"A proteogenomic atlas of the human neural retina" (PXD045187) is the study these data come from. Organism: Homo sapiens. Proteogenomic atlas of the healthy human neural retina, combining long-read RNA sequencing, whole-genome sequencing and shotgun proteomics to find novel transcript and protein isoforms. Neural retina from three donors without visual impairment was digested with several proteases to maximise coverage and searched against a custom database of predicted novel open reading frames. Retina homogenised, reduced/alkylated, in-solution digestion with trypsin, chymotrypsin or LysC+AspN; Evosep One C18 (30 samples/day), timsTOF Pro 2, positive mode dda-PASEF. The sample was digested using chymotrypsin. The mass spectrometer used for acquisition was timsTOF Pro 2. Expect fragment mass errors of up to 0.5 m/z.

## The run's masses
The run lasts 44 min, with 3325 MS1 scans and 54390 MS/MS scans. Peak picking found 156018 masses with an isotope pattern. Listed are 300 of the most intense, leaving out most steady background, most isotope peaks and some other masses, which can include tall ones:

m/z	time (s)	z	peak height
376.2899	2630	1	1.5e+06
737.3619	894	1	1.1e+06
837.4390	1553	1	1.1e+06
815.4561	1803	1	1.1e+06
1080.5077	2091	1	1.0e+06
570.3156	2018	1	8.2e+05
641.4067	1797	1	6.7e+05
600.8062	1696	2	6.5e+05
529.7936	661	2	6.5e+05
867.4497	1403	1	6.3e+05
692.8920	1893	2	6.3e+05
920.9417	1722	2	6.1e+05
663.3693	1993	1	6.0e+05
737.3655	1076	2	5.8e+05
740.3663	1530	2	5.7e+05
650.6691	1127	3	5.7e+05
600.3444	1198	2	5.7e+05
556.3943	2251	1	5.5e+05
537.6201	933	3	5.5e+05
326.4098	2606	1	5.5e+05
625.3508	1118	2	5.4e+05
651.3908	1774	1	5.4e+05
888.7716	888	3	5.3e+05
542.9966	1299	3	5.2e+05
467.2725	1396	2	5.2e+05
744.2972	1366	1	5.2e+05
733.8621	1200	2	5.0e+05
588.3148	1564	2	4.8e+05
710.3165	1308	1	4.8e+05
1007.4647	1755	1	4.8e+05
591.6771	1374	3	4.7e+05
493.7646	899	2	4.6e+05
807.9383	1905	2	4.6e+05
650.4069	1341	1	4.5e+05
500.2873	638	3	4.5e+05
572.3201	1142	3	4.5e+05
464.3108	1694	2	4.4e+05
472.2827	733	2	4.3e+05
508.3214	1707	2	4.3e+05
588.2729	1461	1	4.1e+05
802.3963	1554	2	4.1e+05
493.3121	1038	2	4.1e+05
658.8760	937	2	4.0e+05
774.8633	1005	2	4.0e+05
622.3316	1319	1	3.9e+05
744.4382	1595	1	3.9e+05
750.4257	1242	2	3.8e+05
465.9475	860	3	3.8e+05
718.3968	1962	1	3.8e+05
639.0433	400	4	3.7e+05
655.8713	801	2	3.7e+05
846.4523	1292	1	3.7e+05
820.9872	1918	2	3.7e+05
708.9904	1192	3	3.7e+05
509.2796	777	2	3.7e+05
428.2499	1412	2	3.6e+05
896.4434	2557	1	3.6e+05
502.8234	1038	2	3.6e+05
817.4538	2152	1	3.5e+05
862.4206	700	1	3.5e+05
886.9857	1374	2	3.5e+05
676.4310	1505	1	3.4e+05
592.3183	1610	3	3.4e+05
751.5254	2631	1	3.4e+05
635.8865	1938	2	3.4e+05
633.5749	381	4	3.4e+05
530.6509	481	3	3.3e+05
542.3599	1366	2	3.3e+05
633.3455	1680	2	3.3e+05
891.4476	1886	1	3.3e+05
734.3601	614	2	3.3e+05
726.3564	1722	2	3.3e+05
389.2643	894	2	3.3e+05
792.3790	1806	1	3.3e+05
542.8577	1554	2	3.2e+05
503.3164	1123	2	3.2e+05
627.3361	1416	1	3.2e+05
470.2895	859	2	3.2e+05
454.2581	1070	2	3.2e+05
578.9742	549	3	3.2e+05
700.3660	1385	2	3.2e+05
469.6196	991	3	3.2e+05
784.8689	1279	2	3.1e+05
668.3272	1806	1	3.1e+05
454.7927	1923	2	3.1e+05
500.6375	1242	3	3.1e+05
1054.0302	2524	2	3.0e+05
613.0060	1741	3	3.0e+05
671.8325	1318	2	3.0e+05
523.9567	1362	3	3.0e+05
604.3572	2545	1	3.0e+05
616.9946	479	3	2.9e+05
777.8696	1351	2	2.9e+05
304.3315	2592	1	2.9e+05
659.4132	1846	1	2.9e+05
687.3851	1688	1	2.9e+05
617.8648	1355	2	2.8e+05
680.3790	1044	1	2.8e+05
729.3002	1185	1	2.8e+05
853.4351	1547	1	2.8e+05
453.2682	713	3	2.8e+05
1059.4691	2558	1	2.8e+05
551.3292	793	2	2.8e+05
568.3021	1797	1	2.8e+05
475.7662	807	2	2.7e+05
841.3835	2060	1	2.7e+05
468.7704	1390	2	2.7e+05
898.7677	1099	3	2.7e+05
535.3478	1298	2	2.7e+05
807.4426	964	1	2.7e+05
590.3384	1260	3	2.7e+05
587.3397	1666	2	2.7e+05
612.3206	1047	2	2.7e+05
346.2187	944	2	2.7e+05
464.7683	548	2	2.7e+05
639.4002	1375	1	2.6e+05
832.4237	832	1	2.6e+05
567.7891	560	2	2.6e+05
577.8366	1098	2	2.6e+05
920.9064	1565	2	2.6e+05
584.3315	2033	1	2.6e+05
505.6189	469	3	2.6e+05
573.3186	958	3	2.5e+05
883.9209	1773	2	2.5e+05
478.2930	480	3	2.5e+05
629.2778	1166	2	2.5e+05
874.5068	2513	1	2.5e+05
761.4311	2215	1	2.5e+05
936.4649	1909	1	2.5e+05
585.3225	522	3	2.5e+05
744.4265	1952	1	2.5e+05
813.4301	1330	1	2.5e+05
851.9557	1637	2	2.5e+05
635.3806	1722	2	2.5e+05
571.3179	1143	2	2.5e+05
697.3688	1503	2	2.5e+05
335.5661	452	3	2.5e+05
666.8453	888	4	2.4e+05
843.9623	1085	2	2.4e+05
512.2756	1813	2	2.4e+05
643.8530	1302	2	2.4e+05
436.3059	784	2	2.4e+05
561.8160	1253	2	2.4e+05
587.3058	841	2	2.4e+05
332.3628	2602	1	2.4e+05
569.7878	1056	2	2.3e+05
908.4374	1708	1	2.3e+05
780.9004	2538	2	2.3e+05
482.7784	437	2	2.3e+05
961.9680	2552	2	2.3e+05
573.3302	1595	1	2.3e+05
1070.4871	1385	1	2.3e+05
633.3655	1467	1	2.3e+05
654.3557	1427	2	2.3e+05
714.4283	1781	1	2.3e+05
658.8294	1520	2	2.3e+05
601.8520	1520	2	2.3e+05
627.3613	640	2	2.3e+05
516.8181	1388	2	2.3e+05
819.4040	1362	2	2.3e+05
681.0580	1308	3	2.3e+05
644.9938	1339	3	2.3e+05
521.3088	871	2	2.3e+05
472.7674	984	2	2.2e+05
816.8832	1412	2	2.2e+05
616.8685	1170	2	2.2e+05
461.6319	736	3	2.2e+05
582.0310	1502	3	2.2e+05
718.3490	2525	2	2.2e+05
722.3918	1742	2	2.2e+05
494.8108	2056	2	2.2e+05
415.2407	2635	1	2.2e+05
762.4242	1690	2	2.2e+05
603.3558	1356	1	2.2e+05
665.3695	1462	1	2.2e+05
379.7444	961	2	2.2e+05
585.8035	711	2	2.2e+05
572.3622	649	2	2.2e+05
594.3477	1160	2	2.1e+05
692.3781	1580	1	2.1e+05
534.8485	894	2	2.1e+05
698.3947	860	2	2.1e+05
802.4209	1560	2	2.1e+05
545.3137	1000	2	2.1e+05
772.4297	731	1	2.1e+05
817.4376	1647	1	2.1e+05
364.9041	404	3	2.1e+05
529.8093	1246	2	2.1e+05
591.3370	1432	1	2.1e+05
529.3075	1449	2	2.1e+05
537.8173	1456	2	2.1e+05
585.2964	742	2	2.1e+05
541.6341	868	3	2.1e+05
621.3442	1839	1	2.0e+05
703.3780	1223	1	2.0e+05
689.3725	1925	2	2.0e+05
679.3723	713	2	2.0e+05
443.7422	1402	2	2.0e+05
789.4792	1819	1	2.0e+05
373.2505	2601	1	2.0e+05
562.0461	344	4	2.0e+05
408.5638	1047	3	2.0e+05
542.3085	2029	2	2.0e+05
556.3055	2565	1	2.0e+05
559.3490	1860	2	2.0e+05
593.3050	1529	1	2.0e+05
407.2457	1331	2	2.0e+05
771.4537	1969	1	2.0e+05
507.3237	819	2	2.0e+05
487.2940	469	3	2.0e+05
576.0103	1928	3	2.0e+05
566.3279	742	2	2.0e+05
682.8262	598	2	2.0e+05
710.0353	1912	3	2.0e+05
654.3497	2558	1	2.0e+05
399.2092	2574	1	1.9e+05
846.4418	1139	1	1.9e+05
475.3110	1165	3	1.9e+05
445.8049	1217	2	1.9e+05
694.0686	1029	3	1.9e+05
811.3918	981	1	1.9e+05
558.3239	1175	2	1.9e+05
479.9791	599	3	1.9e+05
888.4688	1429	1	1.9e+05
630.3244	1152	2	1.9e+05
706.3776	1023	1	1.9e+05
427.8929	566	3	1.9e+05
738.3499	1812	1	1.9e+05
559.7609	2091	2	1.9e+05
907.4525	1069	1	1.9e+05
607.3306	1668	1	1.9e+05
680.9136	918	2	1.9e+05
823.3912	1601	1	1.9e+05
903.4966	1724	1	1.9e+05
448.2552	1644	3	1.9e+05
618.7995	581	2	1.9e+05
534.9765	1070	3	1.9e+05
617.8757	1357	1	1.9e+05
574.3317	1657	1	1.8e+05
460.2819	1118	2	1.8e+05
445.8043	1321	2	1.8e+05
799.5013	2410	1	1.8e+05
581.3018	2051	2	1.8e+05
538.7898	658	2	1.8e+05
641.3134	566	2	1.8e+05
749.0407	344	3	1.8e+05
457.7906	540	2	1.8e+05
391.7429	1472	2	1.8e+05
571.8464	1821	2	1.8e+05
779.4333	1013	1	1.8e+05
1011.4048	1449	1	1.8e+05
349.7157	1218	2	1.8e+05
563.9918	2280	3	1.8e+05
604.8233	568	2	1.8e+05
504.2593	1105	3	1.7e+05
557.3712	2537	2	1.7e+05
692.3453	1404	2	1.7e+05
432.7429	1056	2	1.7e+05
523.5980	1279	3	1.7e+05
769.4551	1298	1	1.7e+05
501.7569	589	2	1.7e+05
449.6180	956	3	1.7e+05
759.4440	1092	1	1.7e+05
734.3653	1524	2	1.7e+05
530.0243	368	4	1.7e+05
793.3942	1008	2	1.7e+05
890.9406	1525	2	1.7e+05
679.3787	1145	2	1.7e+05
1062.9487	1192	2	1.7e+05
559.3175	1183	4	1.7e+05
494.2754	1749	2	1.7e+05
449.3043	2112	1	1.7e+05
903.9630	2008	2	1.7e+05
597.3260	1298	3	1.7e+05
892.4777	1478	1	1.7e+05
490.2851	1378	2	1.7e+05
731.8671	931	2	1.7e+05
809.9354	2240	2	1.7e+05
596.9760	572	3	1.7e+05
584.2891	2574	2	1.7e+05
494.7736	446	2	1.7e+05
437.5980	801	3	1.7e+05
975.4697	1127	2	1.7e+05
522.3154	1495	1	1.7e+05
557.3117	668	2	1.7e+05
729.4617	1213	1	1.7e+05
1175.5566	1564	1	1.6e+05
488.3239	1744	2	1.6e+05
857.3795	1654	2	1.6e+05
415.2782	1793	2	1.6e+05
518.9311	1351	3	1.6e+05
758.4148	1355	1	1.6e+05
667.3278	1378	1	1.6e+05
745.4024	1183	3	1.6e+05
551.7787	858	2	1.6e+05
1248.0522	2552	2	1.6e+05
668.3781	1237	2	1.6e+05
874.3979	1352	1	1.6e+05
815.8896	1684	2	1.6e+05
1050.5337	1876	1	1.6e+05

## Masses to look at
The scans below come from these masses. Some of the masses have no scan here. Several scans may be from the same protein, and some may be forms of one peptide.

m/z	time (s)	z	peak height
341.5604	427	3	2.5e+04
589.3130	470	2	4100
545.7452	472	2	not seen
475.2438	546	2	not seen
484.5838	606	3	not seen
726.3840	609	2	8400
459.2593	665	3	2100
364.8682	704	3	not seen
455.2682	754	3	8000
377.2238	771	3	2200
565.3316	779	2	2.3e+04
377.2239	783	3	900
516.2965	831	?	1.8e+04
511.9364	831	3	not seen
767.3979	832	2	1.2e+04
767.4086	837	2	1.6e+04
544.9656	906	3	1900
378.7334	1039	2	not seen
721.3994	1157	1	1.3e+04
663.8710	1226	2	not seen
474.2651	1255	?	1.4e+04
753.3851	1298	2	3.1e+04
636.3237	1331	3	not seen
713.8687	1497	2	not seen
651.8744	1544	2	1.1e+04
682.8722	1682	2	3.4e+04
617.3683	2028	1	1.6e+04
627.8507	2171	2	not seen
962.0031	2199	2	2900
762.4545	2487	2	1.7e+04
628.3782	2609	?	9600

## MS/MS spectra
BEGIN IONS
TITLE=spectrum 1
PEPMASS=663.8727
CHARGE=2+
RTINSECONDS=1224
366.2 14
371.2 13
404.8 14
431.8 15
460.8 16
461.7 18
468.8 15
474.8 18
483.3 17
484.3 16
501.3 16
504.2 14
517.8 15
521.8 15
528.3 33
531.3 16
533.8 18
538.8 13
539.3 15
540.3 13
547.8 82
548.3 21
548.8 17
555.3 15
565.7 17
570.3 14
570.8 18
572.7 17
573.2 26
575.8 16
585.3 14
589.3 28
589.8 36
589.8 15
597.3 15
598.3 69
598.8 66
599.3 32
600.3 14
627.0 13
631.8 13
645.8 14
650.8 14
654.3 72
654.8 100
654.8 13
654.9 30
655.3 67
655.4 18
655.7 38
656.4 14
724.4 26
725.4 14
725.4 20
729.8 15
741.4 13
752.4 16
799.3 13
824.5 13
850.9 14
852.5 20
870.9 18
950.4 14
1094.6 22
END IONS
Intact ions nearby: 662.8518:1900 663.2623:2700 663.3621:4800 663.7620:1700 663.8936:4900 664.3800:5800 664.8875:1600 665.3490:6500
Peak annotations:
528.3	b4
724.4	b6 +PV
852.5	b7 +Q
1094.6	b9 +LE
547.8	b9^2
598.3	b10^2 +T
585.3	y5-H2O
371.2	a3
654.8	prec-H2O^2
725.4	b6 M+1
Best match: KNREPVQLETL (0.99)
Protein: Small nuclear ribonucleoprotein Sm D1 (SNRPD1, P62314)

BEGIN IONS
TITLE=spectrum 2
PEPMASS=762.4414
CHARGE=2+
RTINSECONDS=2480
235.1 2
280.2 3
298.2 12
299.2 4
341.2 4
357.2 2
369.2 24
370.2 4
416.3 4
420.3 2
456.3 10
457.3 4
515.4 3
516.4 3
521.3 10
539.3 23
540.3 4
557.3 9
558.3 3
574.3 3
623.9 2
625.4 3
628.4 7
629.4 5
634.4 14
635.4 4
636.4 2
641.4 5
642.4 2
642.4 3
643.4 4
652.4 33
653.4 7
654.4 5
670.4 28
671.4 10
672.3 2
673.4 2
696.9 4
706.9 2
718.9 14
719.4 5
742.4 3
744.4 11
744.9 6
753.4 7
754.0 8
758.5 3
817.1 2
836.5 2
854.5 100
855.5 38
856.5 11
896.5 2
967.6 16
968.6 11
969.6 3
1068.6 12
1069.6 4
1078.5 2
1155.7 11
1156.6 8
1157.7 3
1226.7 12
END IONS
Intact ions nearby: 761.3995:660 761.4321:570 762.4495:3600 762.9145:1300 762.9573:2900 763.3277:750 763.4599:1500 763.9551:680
Peak annotations:
416.3	y3 +QRL
515.4	y4 +V
628.4	y5 +L
854.5	y7 +PE
967.6	y8 +L
1068.6	y9 +T
1155.7	y10 +S
1226.7	y11 +A
718.9	y13^2 +PI
298.2	b3 +SPI
369.2	b4 +A
456.3	b5 +S
557.3	b6 +T
670.4	b7 +L
896.5	b9 +PE
836.5	y7-H2O
280.2	b3-H2O
539.3	b6-H2O
652.4	b7-H2O
341.2	a4
753.4	prec-H2O^2
370.2	b4 M+1
457.3	b5 M+1
558.3	b6 M+1
653.4	b7-H2O M+1
671.4	b7 M+1
855.5	y7 M+1
968.6	y8 M+1
1069.6	y9 M+1
1156.6	y10 M+1
Best match: SPIASTLPELVQRL (0.99)
Protein: Dynactin subunit 2 (DCTN2, Q13561)

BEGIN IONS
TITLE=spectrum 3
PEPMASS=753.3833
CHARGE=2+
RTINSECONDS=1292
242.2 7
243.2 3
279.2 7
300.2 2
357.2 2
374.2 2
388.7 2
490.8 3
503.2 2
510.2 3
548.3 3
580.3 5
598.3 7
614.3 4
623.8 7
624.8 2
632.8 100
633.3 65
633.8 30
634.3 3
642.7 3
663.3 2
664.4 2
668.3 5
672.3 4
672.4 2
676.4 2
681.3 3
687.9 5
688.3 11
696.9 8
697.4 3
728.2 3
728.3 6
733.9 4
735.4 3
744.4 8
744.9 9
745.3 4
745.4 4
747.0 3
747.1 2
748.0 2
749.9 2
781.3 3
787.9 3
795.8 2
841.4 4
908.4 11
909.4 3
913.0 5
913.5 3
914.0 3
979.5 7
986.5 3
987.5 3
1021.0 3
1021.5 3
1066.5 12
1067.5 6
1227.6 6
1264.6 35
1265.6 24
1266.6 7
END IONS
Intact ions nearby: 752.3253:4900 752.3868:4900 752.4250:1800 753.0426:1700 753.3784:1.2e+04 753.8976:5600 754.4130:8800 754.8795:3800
Peak annotations:
279.2	y2 +PY
548.3	y4 +RL
663.3	y5 +D
908.4	y8 +GST
979.5	y9 +A
1066.5	y10 +S
1264.6	y12 +PT
632.8	y12^2
696.9	y13^2 +Q
242.2	b2 +IQ
598.3	b6
1227.6	b12
510.2	b5-NH3
580.3	b6-H2O
744.4	prec-H2O^2
909.4	y8 M+1
1067.5	y10 M+1
1265.6	y12 M+1
Best match: IQPTSAGSTDRLPY (0.99)
Protein: Isoform 4 of Microtubule-associated protein 2 (MAP2, P11137-4)

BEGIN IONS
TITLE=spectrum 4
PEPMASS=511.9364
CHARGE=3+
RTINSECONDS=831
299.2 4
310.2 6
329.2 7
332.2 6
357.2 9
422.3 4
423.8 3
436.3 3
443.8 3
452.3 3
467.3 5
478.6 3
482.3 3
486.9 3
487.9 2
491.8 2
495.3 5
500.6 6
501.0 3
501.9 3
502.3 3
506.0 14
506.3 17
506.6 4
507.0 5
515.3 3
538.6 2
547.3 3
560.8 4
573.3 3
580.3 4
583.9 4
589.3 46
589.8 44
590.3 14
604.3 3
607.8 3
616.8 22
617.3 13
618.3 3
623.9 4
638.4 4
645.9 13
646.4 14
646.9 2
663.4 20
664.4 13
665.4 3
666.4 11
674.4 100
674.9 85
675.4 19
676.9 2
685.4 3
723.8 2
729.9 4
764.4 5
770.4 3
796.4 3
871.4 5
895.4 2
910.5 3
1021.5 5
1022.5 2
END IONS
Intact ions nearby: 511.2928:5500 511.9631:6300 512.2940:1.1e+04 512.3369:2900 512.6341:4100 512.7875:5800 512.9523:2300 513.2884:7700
Peak annotations:
310.2	y2 +KY
663.4	y5 +PQQ
764.4	y6 +T
1021.5	y8 +KE
560.8	y9^2 +V
589.3	y10^2 +G
645.9	y11^2 +L
674.4	y12^2 +G
357.2	b4
770.4	b8
871.4	b9 +T
436.3	b9^2
676.9	b13^2
495.3	b6-H2O
506.3	prec-H2O^3
1022.5	y8 M+1
Best match: GEGLGVKETPQQKY (0.99)
Protein: Dynactin subunit 2 (DCTN2, Q13561)

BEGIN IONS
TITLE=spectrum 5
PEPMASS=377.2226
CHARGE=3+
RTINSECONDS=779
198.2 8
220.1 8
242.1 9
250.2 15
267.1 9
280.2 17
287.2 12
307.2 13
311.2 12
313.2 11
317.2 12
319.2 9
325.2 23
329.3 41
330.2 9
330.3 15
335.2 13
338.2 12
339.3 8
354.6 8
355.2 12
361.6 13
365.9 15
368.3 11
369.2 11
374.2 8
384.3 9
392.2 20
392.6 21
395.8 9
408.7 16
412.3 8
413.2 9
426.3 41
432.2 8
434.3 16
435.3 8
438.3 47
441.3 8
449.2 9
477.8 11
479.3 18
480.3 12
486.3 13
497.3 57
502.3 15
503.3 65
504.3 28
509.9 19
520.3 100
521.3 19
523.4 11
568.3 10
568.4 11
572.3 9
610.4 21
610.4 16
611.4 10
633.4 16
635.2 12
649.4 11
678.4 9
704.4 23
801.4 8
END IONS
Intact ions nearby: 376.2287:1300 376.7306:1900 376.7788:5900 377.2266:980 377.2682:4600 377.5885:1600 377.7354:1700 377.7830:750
Peak annotations:
335.2	y3 +STK
392.2	y4 +G
520.3	y5 +Q
633.4	y6 +L
704.4	y7 +A
801.4	y8 +P
329.3	b3 +SKI
426.3	b4 +P
497.3	b5 +A
610.4	b6 +L
374.2	y4-H2O
503.3	y5-NH3
198.2	b2-H2O
311.2	b3-H2O
479.3	b5-H2O
317.2	y6^2 or y3-H2O
504.3	y5-NH3 M+1
521.3	y5 M+1
Best match: SKIPALQGSTK (0.99)
Protein: Isoform 4 of Microtubule-associated protein 2 (MAP2, P11137-4)

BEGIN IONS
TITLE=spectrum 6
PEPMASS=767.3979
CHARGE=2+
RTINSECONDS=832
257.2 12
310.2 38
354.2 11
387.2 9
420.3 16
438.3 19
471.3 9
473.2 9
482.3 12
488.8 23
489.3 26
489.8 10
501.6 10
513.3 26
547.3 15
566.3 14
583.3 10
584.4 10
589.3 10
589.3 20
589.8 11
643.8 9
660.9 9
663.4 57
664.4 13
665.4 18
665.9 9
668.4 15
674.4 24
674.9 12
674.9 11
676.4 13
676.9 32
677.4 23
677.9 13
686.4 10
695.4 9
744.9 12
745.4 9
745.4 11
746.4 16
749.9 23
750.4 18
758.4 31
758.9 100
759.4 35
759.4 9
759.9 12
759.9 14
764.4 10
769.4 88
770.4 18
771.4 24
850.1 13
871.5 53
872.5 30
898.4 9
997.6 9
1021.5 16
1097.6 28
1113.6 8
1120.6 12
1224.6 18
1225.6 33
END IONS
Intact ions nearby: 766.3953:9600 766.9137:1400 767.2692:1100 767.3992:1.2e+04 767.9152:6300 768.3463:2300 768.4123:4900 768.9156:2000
The same neutral mass as scan 4, at another charge and at about the same time. Shared peaks include that scan's b9, b13^2, y2, y5, y6, y8, y10^2 and y12^2.
Peak annotations:
310.2	y2 +KY
438.3	y3 +Q
566.3	y4 +Q
663.4	y5 +P
764.4	y6 +T
1021.5	y8 +KE
1120.6	y9 +V
589.3	y10^2 +G
674.4	y12^2 +GL
513.3	b6
871.5	b9 +KET
1224.6	b12 +PQQ
676.9	b13^2 +K
420.3	y3-H2O
746.4	y6-H2O
758.4	prec-H2O^2
664.4	y5 M+1
872.5	b9 M+1
Best match: GEGLGVKETPQQKY (0.99)
Protein: Dynactin subunit 2 (DCTN2, Q13561)

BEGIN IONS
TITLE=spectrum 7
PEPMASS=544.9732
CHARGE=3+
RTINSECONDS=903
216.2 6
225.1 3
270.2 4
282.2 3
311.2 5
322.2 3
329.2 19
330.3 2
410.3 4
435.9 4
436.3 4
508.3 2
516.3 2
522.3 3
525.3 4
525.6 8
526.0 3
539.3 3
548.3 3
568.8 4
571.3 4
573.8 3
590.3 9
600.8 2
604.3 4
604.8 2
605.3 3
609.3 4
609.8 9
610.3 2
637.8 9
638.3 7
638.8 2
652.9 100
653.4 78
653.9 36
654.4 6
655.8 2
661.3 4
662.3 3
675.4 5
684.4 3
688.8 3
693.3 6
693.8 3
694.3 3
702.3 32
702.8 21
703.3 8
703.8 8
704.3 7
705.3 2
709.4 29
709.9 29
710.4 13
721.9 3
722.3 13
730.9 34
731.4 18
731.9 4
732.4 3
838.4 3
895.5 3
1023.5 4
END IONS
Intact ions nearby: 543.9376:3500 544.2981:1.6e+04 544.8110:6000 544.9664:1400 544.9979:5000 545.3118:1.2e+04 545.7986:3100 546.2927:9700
Compared with scan 5, the neutral mass is about 503.25 Da heavier. Shared peaks include scan 5's b3. Moved by the same mass: that scan's y3 to 838.4 (y7 here), y4 to 895.5 (y8 here), y5 to 1023.5 (y9 here).
Peak annotations:
522.3	y4
838.4	y7 +STK
895.5	y8 +G
1023.5	y9 +Q
568.8	y10^2 +L
604.3	y11^2 +A
652.9	y12^2 +P
709.4	y13^2 +I
216.2	b2 +SK
329.2	b3 +I
311.2	b3-H2O
Best match: SKIPALQGSTKSPRY (0.99)
Protein: Isoform 4 of Microtubule-associated protein 2 (MAP2, P11137-4)

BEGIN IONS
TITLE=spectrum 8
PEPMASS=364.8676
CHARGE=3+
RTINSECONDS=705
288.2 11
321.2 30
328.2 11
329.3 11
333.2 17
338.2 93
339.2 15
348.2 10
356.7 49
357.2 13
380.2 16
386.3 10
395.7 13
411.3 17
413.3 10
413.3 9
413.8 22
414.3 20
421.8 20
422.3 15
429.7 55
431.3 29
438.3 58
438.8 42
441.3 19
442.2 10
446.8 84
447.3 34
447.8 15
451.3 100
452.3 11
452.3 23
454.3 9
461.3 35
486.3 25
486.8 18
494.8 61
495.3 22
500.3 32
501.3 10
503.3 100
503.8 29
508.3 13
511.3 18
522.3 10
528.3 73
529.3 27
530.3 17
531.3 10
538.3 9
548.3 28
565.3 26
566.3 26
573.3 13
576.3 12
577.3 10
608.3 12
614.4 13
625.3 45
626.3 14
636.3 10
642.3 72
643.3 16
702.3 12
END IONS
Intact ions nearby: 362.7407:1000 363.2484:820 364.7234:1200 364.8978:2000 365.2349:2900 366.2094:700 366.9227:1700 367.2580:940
Peak annotations:
338.2	y2 +RY
451.3	y3 +I
565.3	y4 +N
446.8	y7^2 +RGN
503.3	y8^2 +I
357.2	b3 +SIR
414.3	b4 +G
528.3	b5 +N
642.3	b6 +N
329.3	a3
452.3	y3 M+1
529.3	b5 M+1
643.3	b6 M+1
Best match: SIRGNNIRY (0.99)
Protein: Small nuclear ribonucleoprotein Sm D1 (SNRPD1, P62314)

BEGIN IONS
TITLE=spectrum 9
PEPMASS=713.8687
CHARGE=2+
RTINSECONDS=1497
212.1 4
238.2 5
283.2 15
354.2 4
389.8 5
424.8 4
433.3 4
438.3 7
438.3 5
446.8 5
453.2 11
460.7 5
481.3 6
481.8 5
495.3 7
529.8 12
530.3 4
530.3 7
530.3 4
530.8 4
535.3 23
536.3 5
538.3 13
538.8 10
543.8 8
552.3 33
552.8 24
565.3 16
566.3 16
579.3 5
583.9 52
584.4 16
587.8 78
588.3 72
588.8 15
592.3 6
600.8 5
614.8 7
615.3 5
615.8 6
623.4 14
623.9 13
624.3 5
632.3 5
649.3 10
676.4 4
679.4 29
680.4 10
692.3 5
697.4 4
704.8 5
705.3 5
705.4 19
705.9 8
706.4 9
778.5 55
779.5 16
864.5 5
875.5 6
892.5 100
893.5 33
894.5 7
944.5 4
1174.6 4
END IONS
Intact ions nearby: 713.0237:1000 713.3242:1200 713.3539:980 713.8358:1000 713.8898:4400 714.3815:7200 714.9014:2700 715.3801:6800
Peak annotations:
438.3	y4
535.3	y5 +P
649.3	y6 +N
453.2	b4
566.3	b5 +I
679.4	b6 +I
778.5	b7 +V
892.5	b8 +N
552.3	b10^2 +PN
1174.6	b11 +A
587.8	b11^2
623.4	b12^2 +A
632.3	y6-NH3
875.5	b8-NH3
538.3	a5
864.5	a8
704.8	prec-H2O^2
536.3	y5 M+1
680.4	b6 M+1
779.5	b7 M+1
893.5	b8 M+1
Best match: SVEHIIVNPNAAY (0.99)
Protein: Dynactin subunit 2 (DCTN2, Q13561)

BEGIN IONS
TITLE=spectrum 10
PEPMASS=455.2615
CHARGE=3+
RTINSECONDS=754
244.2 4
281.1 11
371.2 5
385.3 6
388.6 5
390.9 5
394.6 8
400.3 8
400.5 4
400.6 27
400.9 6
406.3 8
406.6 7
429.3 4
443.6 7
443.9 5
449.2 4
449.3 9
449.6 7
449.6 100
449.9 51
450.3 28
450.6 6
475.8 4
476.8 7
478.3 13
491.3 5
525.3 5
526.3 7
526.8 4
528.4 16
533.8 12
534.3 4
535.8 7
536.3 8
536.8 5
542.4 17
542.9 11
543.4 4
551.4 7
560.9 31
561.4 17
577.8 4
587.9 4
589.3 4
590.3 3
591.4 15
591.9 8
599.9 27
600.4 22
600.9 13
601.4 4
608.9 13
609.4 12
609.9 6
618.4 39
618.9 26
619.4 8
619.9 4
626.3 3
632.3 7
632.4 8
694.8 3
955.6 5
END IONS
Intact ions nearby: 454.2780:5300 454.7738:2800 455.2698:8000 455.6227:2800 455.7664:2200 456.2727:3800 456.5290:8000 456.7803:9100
Peak annotations:
281.1	y2 +DF
560.9	y10^2
618.4	y11^2 +D
244.2	b2 +KD
528.4	b4 +KR
542.4	b10^2
599.9	b11^2 +D
400.6	b11^3
609.4	b5-H2O or y11-H2O^2
449.6	prec-H2O^3
Best match: KDKRVGTKGLDF (0.99)
Protein: Dynactin subunit 2 (DCTN2, Q13561)

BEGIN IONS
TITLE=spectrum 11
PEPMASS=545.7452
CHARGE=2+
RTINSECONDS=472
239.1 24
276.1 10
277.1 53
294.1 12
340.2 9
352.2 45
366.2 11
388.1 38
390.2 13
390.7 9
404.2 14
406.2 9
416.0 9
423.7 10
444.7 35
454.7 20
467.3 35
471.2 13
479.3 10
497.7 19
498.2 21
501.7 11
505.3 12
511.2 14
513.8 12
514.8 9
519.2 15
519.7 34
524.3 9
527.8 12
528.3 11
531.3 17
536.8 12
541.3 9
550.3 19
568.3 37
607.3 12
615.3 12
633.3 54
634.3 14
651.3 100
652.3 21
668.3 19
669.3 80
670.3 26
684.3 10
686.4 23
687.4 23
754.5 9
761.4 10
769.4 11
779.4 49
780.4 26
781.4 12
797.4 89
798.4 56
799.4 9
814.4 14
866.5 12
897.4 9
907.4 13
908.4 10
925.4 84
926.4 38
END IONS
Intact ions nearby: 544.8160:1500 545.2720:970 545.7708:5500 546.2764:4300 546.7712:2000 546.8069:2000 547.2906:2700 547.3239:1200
Peak annotations:
294.1	y2 +QM(ox)
239.1	b2 +TH
352.2	b3 +L
467.3	b4 +D
568.3	b5 +T
669.3	b6 +T
797.4	b7 +Q
925.4	b8 +Q
276.1	y2-H2O
277.1	y2-NH3
404.2	y3-H2O
505.3	y4-H2O
607.3	y5-NH3
550.3	b5-H2O
651.3	b6-H2O
779.4	b7-H2O
907.4	b8-H2O
536.8	prec-H2O^2
652.3	b6-H2O M+1
670.3	b6 M+1
798.4	b7 M+1
926.4	b8 M+1
Best match: THLDTTQQM(ox) (0.99)
Protein: Dynactin subunit 2 (DCTN2, Q13561)

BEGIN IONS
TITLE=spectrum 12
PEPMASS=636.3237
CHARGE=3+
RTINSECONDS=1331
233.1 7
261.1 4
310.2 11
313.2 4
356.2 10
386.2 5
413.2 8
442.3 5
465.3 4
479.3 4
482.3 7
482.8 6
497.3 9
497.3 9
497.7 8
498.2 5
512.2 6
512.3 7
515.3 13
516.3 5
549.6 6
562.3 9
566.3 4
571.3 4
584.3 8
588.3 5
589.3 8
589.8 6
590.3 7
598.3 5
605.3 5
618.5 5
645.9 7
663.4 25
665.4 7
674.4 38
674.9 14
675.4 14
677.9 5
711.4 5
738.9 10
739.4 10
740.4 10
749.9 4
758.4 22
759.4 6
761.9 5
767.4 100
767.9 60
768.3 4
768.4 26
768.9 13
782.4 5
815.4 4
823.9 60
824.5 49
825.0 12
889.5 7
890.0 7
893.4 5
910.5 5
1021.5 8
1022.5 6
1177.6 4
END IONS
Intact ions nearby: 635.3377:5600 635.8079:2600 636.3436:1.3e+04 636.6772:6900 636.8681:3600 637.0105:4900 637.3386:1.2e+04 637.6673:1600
Against scan 4, this peptide measures about 373.16 Da heavier. Recurring here: that scan's y2, y5, y8, y11^2 and y12^2.
Peak annotations:
310.2	y2 +KY
566.3	y4 +QQ
663.4	y5 +P
893.4	y7 +ET
1021.5	y8 +K
1177.6	y10 +GV
645.9	y11^2 +L
674.4	y12^2 +G
738.9	y13^2 +E
767.4	y14^2 +G
823.9	y15^2 +L
889.5	y16^2 +M
261.1	b2 +EM
758.4	y14-H2O^2
356.2	b3-H2O
413.2	b4-H2O
233.1	a2
589.3	y10^2 or a6
1022.5	y8 M+1
Best match: EMLGEGLGVKETPQQKY (0.99)
Protein: Dynactin subunit 2 (DCTN2, Q13561)

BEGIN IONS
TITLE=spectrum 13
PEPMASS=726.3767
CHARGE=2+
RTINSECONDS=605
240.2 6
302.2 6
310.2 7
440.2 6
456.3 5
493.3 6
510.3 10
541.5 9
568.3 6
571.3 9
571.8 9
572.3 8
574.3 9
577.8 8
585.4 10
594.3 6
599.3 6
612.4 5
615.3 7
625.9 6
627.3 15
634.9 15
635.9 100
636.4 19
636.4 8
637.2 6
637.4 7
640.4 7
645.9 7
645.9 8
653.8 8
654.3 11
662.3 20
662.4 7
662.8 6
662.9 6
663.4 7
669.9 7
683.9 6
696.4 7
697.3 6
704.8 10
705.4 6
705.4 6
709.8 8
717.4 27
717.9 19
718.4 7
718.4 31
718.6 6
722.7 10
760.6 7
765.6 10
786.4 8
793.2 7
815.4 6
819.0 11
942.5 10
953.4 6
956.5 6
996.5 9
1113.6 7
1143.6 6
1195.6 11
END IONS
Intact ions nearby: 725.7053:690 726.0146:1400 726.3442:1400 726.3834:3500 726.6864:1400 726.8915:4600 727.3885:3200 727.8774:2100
Peak annotations:
510.3	y4
996.5	y8
1195.6	y10 +AK
662.3	y11^2 +Q
456.3	b4
585.4	b5 +E
942.5	b8 +IED
571.8	b10^2 +AE
635.9	b11^2 +K
493.3	y4-NH3
240.2	b2-NH3
568.3	b5-NH3
717.4	prec-H2O^2
Best match: KQAKEIEDAEKY (0.90)
Protein: S-adenosylhomocysteine hydrolase-like protein 1 (AHCYL1, O43865)

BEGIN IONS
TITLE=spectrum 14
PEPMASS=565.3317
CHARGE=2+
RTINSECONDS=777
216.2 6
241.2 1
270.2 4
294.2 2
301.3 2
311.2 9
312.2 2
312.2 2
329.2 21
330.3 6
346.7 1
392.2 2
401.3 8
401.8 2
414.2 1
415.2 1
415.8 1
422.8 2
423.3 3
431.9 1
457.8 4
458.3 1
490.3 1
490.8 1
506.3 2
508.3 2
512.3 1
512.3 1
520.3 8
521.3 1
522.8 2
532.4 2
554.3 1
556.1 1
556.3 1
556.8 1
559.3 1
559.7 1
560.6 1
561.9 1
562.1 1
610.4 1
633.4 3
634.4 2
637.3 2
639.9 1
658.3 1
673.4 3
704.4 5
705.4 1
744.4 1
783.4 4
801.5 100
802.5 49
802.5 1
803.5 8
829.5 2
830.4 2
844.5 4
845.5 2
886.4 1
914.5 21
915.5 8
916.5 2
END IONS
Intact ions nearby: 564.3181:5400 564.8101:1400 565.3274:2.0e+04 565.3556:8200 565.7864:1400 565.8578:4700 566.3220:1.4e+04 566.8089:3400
Same neutral mass as scan 5, in a different charge state and at about the same time. Recurring here: scan 5's b3, y4, y5, y6, y7 and y8.
Peak annotations:
392.2	y4
520.3	y5 +Q
633.4	y6 +L
704.4	y7 +A
801.5	y8 +P
401.3	y8^2
914.5	y9 +I
457.8	y9^2
216.2	b2 +SK
329.2	b3 +I
783.4	y8-H2O
311.2	b3-H2O
521.3	y5 M+1
634.4	y6 M+1
705.4	y7 M+1
802.5	y8 M+1
915.5	y9 M+1
Best match: SKIPALQGSTK (0.98)
Protein: Isoform 4 of Microtubule-associated protein 2 (MAP2, P11137-4)

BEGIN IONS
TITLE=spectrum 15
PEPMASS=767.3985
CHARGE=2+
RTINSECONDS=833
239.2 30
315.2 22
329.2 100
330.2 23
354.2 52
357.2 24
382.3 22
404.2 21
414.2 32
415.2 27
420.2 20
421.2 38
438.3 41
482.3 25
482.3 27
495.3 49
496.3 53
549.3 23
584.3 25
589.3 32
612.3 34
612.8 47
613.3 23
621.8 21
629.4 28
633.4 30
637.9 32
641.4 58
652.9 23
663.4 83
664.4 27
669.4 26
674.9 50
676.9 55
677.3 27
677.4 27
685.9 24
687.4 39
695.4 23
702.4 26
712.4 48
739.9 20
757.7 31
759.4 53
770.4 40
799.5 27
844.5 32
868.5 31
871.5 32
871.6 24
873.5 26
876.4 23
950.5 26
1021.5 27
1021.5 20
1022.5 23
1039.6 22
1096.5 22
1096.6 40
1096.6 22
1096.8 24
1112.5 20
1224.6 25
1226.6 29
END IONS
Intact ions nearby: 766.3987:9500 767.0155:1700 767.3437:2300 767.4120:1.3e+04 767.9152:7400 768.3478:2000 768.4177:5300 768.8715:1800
The same precursor as scan 6 and at about the same time. Recurring here: that scan's b9, b12, b13^2, y3, y5, y8 and y10^2.
Peak annotations:
438.3	y3 +QKY
663.4	y5 +PQ
1021.5	y8 +KET
589.3	y10^2 +GV
357.2	b4
414.2	b5 +G
641.4	b7 +VK
770.4	b8 +E
871.5	b9 +T
1096.6	b11 +PQ
1224.6	b12 +Q
612.8	b12^2
676.9	b13^2 +K
420.2	y3-H2O
549.3	y4-NH3
876.4	y7-NH3
495.3	b6-H2O
950.5	b10-H2O
329.2	a4
664.4	y5 M+1
Best match: GEGLGVKETPQQKY (0.99)
Protein: Dynactin subunit 2 (DCTN2, Q13561)

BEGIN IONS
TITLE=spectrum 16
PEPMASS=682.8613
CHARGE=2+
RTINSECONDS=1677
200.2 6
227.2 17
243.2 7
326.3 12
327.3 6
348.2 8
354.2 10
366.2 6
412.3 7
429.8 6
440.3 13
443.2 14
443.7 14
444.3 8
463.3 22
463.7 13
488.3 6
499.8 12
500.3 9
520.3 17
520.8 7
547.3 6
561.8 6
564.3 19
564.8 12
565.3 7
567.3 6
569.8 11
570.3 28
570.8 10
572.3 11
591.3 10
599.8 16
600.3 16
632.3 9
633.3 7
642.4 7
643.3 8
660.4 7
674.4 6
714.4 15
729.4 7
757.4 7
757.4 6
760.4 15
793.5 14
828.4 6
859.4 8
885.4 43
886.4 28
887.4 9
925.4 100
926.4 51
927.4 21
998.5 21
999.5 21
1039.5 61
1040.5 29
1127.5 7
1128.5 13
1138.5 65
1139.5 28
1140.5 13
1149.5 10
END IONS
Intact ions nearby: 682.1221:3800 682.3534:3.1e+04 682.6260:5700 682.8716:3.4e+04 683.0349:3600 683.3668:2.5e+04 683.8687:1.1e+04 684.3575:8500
Peak annotations:
572.3	y4
643.3	y5 +A
714.4	y6 +A
828.4	y7 +N
925.4	y8 +P
463.3	y8^2
1039.5	y9 +N
1138.5	y10 +V
569.8	y10^2
227.2	b2 +II
326.3	b3 +V
440.3	b4 +N
793.5	b8
600.3	b11^2 +YDK
520.3	b5-NH3
412.3	a4
926.4	y8 M+1
1040.5	y9 M+1
1139.5	y10 M+1
Best match: IIVNPNAAYDKF (0.99)
Protein: Dynactin subunit 2 (DCTN2, Q13561)

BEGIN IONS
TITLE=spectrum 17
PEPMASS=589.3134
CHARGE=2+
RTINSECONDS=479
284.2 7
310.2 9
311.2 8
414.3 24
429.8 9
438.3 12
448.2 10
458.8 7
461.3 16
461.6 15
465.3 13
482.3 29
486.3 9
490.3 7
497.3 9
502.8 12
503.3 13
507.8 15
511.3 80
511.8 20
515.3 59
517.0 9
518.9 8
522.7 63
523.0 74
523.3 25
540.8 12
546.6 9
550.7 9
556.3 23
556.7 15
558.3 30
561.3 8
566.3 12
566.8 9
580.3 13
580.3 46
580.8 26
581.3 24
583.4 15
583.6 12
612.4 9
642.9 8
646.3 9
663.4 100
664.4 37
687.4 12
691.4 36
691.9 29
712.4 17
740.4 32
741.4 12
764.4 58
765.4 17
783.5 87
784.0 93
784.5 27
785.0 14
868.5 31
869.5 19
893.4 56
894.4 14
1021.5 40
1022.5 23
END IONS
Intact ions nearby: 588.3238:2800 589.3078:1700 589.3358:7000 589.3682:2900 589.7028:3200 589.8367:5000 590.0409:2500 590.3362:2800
Against scan 6, this peptide measures about 356.17 Da lighter. Shared peaks include scan 6's y2, y3, y4, y5, y6 and y8. Moved by the same mass: that scan's b9 to 515.3 (b5 here), b12 to 868.5 (b8 here).
Peak annotations:
310.2	y2 +KY
438.3	y3 +Q
566.3	y4 +Q
663.4	y5 +P
764.4	y6 +T
893.4	y7 +E
1021.5	y8 +K
511.3	y8^2
414.3	b4
515.3	b5 +T
612.4	b6 +P
740.4	b7 +Q
868.5	b8 +Q
646.3	y5-NH3
497.3	b5-H2O
712.4	a7
580.3	prec-H2O^2
664.4	y5 M+1
741.4	b7 M+1
765.4	y6 M+1
869.5	b8 M+1
894.4	y7 M+1
1022.5	y8 M+1
Best match: GVKETPQQKY (0.99)
Protein: Dynactin subunit 2 (DCTN2, Q13561)

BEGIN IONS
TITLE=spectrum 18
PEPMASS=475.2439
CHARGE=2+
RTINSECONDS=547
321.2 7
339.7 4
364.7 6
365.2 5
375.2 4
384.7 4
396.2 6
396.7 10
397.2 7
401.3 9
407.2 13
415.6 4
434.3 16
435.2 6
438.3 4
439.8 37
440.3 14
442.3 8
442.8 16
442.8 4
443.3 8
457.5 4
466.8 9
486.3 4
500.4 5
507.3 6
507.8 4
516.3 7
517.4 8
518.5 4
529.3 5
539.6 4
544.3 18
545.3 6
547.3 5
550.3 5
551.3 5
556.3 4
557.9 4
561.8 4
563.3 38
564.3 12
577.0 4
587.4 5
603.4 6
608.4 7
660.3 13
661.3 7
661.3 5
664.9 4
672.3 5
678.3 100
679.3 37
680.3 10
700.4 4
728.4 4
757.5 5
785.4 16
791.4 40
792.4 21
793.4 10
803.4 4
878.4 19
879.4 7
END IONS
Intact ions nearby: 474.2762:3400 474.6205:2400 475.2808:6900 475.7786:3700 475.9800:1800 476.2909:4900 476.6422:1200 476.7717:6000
Peak annotations:
434.3	y3 +RMK
563.3	y4 +E
678.3	y5 +D
791.4	y6 +I
878.4	y7 +S
439.8	y7^2
516.3	b5
672.3	b6 +R
803.4	b7 +M
660.3	y5-H2O
785.4	b7-H2O
435.2	y3 M+1
564.3	y4 M+1
679.3	y5 M+1
792.4	y6 M+1
879.4	y7 M+1
Best match: ASIDERMK (0.99)
Protein: Dynactin subunit 2 (DCTN2, Q13561)

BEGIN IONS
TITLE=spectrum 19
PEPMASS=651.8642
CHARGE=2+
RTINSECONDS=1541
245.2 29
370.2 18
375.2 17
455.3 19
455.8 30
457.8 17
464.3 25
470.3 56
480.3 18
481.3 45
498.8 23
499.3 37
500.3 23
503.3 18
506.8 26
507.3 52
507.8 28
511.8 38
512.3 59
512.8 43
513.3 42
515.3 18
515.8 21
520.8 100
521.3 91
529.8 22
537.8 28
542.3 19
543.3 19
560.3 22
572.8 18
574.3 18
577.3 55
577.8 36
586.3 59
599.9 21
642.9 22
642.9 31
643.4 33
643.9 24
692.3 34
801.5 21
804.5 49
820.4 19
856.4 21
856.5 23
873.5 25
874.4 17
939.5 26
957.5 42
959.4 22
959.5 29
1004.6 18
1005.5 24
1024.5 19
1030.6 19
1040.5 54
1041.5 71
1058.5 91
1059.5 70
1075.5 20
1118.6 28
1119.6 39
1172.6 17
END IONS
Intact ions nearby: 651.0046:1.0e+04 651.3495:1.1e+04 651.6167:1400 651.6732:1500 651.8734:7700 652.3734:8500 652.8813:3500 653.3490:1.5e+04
Peak annotations:
245.2	y2 +LL
804.5	y7
1004.6	y9 +SL
1118.6	y10 +N
499.3	b5
856.5	b8 +KDN
957.5	b9 +T
1058.5	b10 +T
1172.6	y11-NH3
481.3	b5-H2O
939.5	b9-H2O
1040.5	b10-H2O
642.9	prec-H2O^2
1059.5	b10 M+1
Best match: IANSLKDNTTLL (0.99)
Protein: Dynactin subunit 2 (DCTN2, Q13561)

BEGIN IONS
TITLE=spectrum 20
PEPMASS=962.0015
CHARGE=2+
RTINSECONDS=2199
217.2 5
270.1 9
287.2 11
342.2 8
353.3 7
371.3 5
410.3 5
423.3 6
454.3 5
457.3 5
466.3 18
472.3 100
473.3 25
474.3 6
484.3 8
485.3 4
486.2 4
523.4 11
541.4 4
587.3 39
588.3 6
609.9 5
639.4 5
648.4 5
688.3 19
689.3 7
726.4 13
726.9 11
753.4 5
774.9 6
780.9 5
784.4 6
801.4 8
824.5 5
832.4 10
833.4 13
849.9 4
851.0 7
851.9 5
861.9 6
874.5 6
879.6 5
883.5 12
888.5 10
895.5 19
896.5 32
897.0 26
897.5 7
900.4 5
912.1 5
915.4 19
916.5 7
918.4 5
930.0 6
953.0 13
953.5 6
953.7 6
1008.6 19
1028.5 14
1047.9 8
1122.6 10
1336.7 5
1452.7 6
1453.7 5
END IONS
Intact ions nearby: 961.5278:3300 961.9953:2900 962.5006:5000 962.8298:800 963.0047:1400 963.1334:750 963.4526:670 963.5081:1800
Peak annotations:
472.3	y5
587.3	y6 +D
688.3	y7 +T
801.4	y8 +L
915.4	y9 +N
1028.5	y10 +I
371.3	b3 +EKL
484.3	b4 +L
541.4	b5 +G
753.4	b7 +PD
824.5	b8 +A
895.5	b9 +A
1008.6	b10 +I
1122.6	b11 +N
1336.7	b13 +LT
726.4	b14^2 +D
832.4	b16^2 +PD
896.5	b18^2 +GA
454.3	y5-H2O
784.4	y8-NH3
888.5	y18-H2O^2
353.3	b3-H2O
466.3	b4-H2O
523.4	b5-H2O
953.0	prec-H2O^2
473.3	y5 M+1
588.3	y6 M+1
689.3	y7 M+1
916.5	y9 M+1
Best match: EKLLGPDAAINLTDPDGAL (0.99)
Protein: Dynactin subunit 2 (DCTN2, Q13561)

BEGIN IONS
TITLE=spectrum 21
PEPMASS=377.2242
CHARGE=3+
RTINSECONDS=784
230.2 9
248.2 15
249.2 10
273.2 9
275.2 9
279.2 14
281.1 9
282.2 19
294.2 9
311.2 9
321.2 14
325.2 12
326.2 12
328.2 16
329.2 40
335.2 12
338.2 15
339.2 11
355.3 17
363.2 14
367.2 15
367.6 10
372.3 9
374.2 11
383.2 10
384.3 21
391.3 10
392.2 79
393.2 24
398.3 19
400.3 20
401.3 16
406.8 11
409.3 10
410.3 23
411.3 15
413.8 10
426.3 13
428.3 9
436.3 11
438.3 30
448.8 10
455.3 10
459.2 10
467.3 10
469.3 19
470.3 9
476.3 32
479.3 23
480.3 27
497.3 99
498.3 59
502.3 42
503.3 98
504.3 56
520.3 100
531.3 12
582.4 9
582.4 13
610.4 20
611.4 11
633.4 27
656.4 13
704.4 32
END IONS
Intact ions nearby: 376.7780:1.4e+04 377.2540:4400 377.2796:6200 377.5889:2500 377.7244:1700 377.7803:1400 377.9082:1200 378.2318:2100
The same neutral mass as scan 14, in a different charge state and at about the same time. The peaks in common include scan 14's b3, y4, y5, y6 and y7.
Peak annotations:
248.2	y2 +TK
335.2	y3 +S
392.2	y4 +G
520.3	y5 +Q
633.4	y6 +L
704.4	y7 +A
329.2	b3 +SKI
426.3	b4 +P
497.3	b5 +A
610.4	b6 +L
230.2	y2-H2O
374.2	y4-H2O
311.2	b3-H2O
409.3	b4-NH3
398.3	b8^2 or a4
393.2	y4 M+1
Best match: SKIPALQGSTK (0.99)
Protein: Isoform 4 of Microtubule-associated protein 2 (MAP2, P11137-4)

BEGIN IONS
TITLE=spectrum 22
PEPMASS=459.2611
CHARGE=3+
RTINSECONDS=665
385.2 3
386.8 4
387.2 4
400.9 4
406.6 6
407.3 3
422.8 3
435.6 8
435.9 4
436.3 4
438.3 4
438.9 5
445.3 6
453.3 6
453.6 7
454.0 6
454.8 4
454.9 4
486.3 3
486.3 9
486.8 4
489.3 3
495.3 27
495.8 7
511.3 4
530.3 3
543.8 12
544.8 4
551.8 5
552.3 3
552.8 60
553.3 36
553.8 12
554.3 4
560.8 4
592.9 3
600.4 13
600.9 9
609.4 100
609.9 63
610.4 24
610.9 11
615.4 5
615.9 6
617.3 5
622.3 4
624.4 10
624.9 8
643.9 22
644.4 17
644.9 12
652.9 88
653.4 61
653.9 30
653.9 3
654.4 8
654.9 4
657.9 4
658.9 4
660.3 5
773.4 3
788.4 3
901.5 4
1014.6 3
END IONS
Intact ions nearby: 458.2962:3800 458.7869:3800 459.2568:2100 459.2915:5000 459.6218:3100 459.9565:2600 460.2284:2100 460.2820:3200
Peak annotations:
445.3	y4
495.3	y8^2
552.8	y9^2 +D
609.4	y10^2 +I
652.9	y11^2 +S
387.2	b4
486.3	y8-H2O^2
543.8	y9-H2O^2
600.4	y10-H2O^2
643.9	y11-H2O^2
Best match: ASIDERMKKLGK (0.99)
Protein: Dynactin subunit 2 (DCTN2, Q13561)

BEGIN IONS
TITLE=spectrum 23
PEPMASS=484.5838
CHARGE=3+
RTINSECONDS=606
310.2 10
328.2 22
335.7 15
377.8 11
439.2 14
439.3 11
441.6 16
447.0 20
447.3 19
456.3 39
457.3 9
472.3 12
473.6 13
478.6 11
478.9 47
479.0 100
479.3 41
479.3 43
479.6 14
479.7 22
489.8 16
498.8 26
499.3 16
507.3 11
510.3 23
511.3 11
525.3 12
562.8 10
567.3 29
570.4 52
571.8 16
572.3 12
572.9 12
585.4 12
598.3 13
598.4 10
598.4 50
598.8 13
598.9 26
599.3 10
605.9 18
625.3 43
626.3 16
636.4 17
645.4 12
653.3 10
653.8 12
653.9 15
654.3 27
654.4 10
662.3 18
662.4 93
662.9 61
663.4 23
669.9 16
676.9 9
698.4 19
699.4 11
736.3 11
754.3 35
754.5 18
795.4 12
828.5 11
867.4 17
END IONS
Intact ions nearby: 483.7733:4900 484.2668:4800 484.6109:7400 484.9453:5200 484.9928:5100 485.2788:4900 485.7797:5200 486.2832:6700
The same neutral mass as scan 13, in a different charge state and at about the same time. The peaks in common include that scan's b4, b5, b10^2, y4 and y11^2.
Peak annotations:
310.2	y2 +KY
439.2	y3 +E
510.3	y4 +A
625.3	y5 +D
754.3	y6 +E
377.8	y6^2
867.4	y7 +I
598.4	y10^2 +AKE
662.4	y11^2 +Q
328.2	b3 +KQA
456.3	b4 +K
585.4	b5 +E
698.4	b6 +I
507.3	b9^2 +EDA
571.8	b10^2 +E
567.3	b5-H2O
562.8	y9^2 or b10-H2O^2
479.0	prec-H2O^3
457.3	b4 M+1
626.3	y5 M+1
699.4	b6 M+1
Best match: KQAKEIEDAEKY (0.99)
Protein: S-adenosylhomocysteine hydrolase-like protein 1 (AHCYL1, O43865)

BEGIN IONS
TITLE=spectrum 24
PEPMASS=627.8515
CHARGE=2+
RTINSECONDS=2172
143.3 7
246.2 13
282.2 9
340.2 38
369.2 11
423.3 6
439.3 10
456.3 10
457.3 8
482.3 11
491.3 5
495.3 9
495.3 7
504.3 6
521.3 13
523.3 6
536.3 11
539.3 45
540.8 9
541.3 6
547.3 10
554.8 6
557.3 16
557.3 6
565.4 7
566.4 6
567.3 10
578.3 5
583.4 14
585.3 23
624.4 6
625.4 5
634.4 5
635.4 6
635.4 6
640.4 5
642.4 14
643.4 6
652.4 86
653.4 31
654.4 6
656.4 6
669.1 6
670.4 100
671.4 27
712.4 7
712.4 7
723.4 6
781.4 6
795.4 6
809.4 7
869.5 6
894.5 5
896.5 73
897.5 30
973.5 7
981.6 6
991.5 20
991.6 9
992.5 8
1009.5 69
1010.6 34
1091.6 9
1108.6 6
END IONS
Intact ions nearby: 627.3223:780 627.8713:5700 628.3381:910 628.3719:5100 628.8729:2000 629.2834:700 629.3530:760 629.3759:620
Compared with scan 2, the neutral mass is about 269.18 Da lighter. The peaks in common include that scan's b4, b5, b6, b7 and b9. Shifted by that mass: scan 2's y4 to 246.2 (y2 here), y7 to 585.3 (y5 here).
Peak annotations:
246.2	y2 +VQ
585.3	y5 +PEL
369.2	b4
456.3	b5 +S
557.3	b6 +T
670.4	b7 +L
896.5	b9 +PE
1009.5	b10 +L
1108.6	b11 +V
567.3	y5-H2O
781.4	y7-H2O
869.5	y8-NH3
439.3	b5-NH3
539.3	b6-H2O
652.4	b7-H2O
991.5	b10-H2O
642.4	a7
981.6	a10
653.4	b7-H2O M+1
671.4	b7 M+1
897.5	b9 M+1
1010.6	b10 M+1
Best match: SPIASTLPELVQ (0.99)
Protein: Dynactin subunit 2 (DCTN2, Q13561)

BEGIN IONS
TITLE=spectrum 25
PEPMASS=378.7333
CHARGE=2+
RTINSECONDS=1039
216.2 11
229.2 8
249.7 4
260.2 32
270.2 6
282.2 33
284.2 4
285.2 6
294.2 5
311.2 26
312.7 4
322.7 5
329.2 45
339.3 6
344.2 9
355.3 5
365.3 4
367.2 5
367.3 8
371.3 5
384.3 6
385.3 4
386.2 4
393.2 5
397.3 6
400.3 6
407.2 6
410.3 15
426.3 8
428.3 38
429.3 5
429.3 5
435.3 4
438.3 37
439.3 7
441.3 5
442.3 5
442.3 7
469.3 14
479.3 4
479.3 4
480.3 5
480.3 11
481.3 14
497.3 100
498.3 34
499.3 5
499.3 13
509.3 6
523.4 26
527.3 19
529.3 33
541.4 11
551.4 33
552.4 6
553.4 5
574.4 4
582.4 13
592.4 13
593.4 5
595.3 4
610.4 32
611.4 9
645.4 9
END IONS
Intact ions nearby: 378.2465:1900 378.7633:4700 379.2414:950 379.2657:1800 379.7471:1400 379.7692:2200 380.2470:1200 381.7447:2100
Compared with scan 5, the neutral mass is about 373.19 Da lighter. Recurring here: that scan's b3, b4, b5 and b6. Moved by the same mass: that scan's y6 to 260.2 (y2 here), y8 to 428.3 (y4 here).
Peak annotations:
260.2	y2 +LQ
428.3	y4 +PA
541.4	y5 +I
216.2	b2 +SK
329.2	b3 +I
426.3	b4 +P
497.3	b5 +A
610.4	b6 +L
410.3	y4-H2O
523.4	y5-H2O
311.2	b3-H2O
479.3	b5-H2O
480.3	b5-NH3
592.4	b6-H2O
469.3	a5
582.4	a6
429.3	y4 M+1
498.3	b5 M+1
611.4	b6 M+1
Best match: SKIPALQ (0.95)
Protein: Isoform 4 of Microtubule-associated protein 2 (MAP2, P11137-4)

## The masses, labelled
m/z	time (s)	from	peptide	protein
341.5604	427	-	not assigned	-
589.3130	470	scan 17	GVKETPQQKY	DCTN2
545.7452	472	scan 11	THLDTTQQM(ox)	DCTN2
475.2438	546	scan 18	ASIDERMK	DCTN2
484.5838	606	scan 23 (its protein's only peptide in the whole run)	KQAKEIEDAEKY	AHCYL1 (rests on one peptide)
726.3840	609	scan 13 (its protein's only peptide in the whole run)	KQAKEIEDAEKY	AHCYL1 (rests on one peptide)
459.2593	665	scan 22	ASIDERMKKLGK	DCTN2
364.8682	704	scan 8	SIRGNNIRY	SNRPD1
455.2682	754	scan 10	KDKRVGTKGLDF	DCTN2
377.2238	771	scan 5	SKIPALQGSTK	MAP2
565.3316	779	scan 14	SKIPALQGSTK	MAP2
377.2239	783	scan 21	SKIPALQGSTK	MAP2
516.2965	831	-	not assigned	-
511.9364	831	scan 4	GEGLGVKETPQQKY	DCTN2
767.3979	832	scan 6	GEGLGVKETPQQKY	DCTN2
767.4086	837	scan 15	GEGLGVKETPQQKY	DCTN2
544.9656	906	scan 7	SKIPALQGSTKSPRY	MAP2
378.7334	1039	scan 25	SKIPALQ	MAP2
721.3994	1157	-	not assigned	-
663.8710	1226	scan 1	KNREPVQLETL	SNRPD1
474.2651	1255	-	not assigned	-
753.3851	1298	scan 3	IQPTSAGSTDRLPY	MAP2
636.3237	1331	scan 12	EMLGEGLGVKETPQQKY	DCTN2
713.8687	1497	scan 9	SVEHIIVNPNAAY	DCTN2
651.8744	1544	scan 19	IANSLKDNTTLL	DCTN2
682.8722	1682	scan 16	IIVNPNAAYDKF	DCTN2
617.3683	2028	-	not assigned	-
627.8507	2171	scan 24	SPIASTLPELVQ	DCTN2
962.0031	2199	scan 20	EKLLGPDAAINLTDPDGAL	DCTN2
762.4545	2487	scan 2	SPIASTLPELVQRL	DCTN2
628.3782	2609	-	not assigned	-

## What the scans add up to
- Scans 1 and 8: 2 peptides of Small nuclear ribonucleoprotein Sm D1 (SNRPD1, P62314). These scans cover residues 48-67 of its 119 residues.
- Scans 2, 4, 6, 9, 10, 11, 12, 15, 16, 17, 18, 19, 20, 22 and 24: 13 peptides of Dynactin subunit 2 (DCTN2, Q13561). These scans cover residues 42-69, 87-103, 155-173, 320-333, 351-371 and 390-401 of its 401 residues.
- Scans 3, 5, 7, 14, 21 and 25: 4 peptides of Isoform 4 of Microtubule-associated protein 2 (MAP2, P11137-4). These scans cover residues 177-191 and 210-223 of its 559 residues.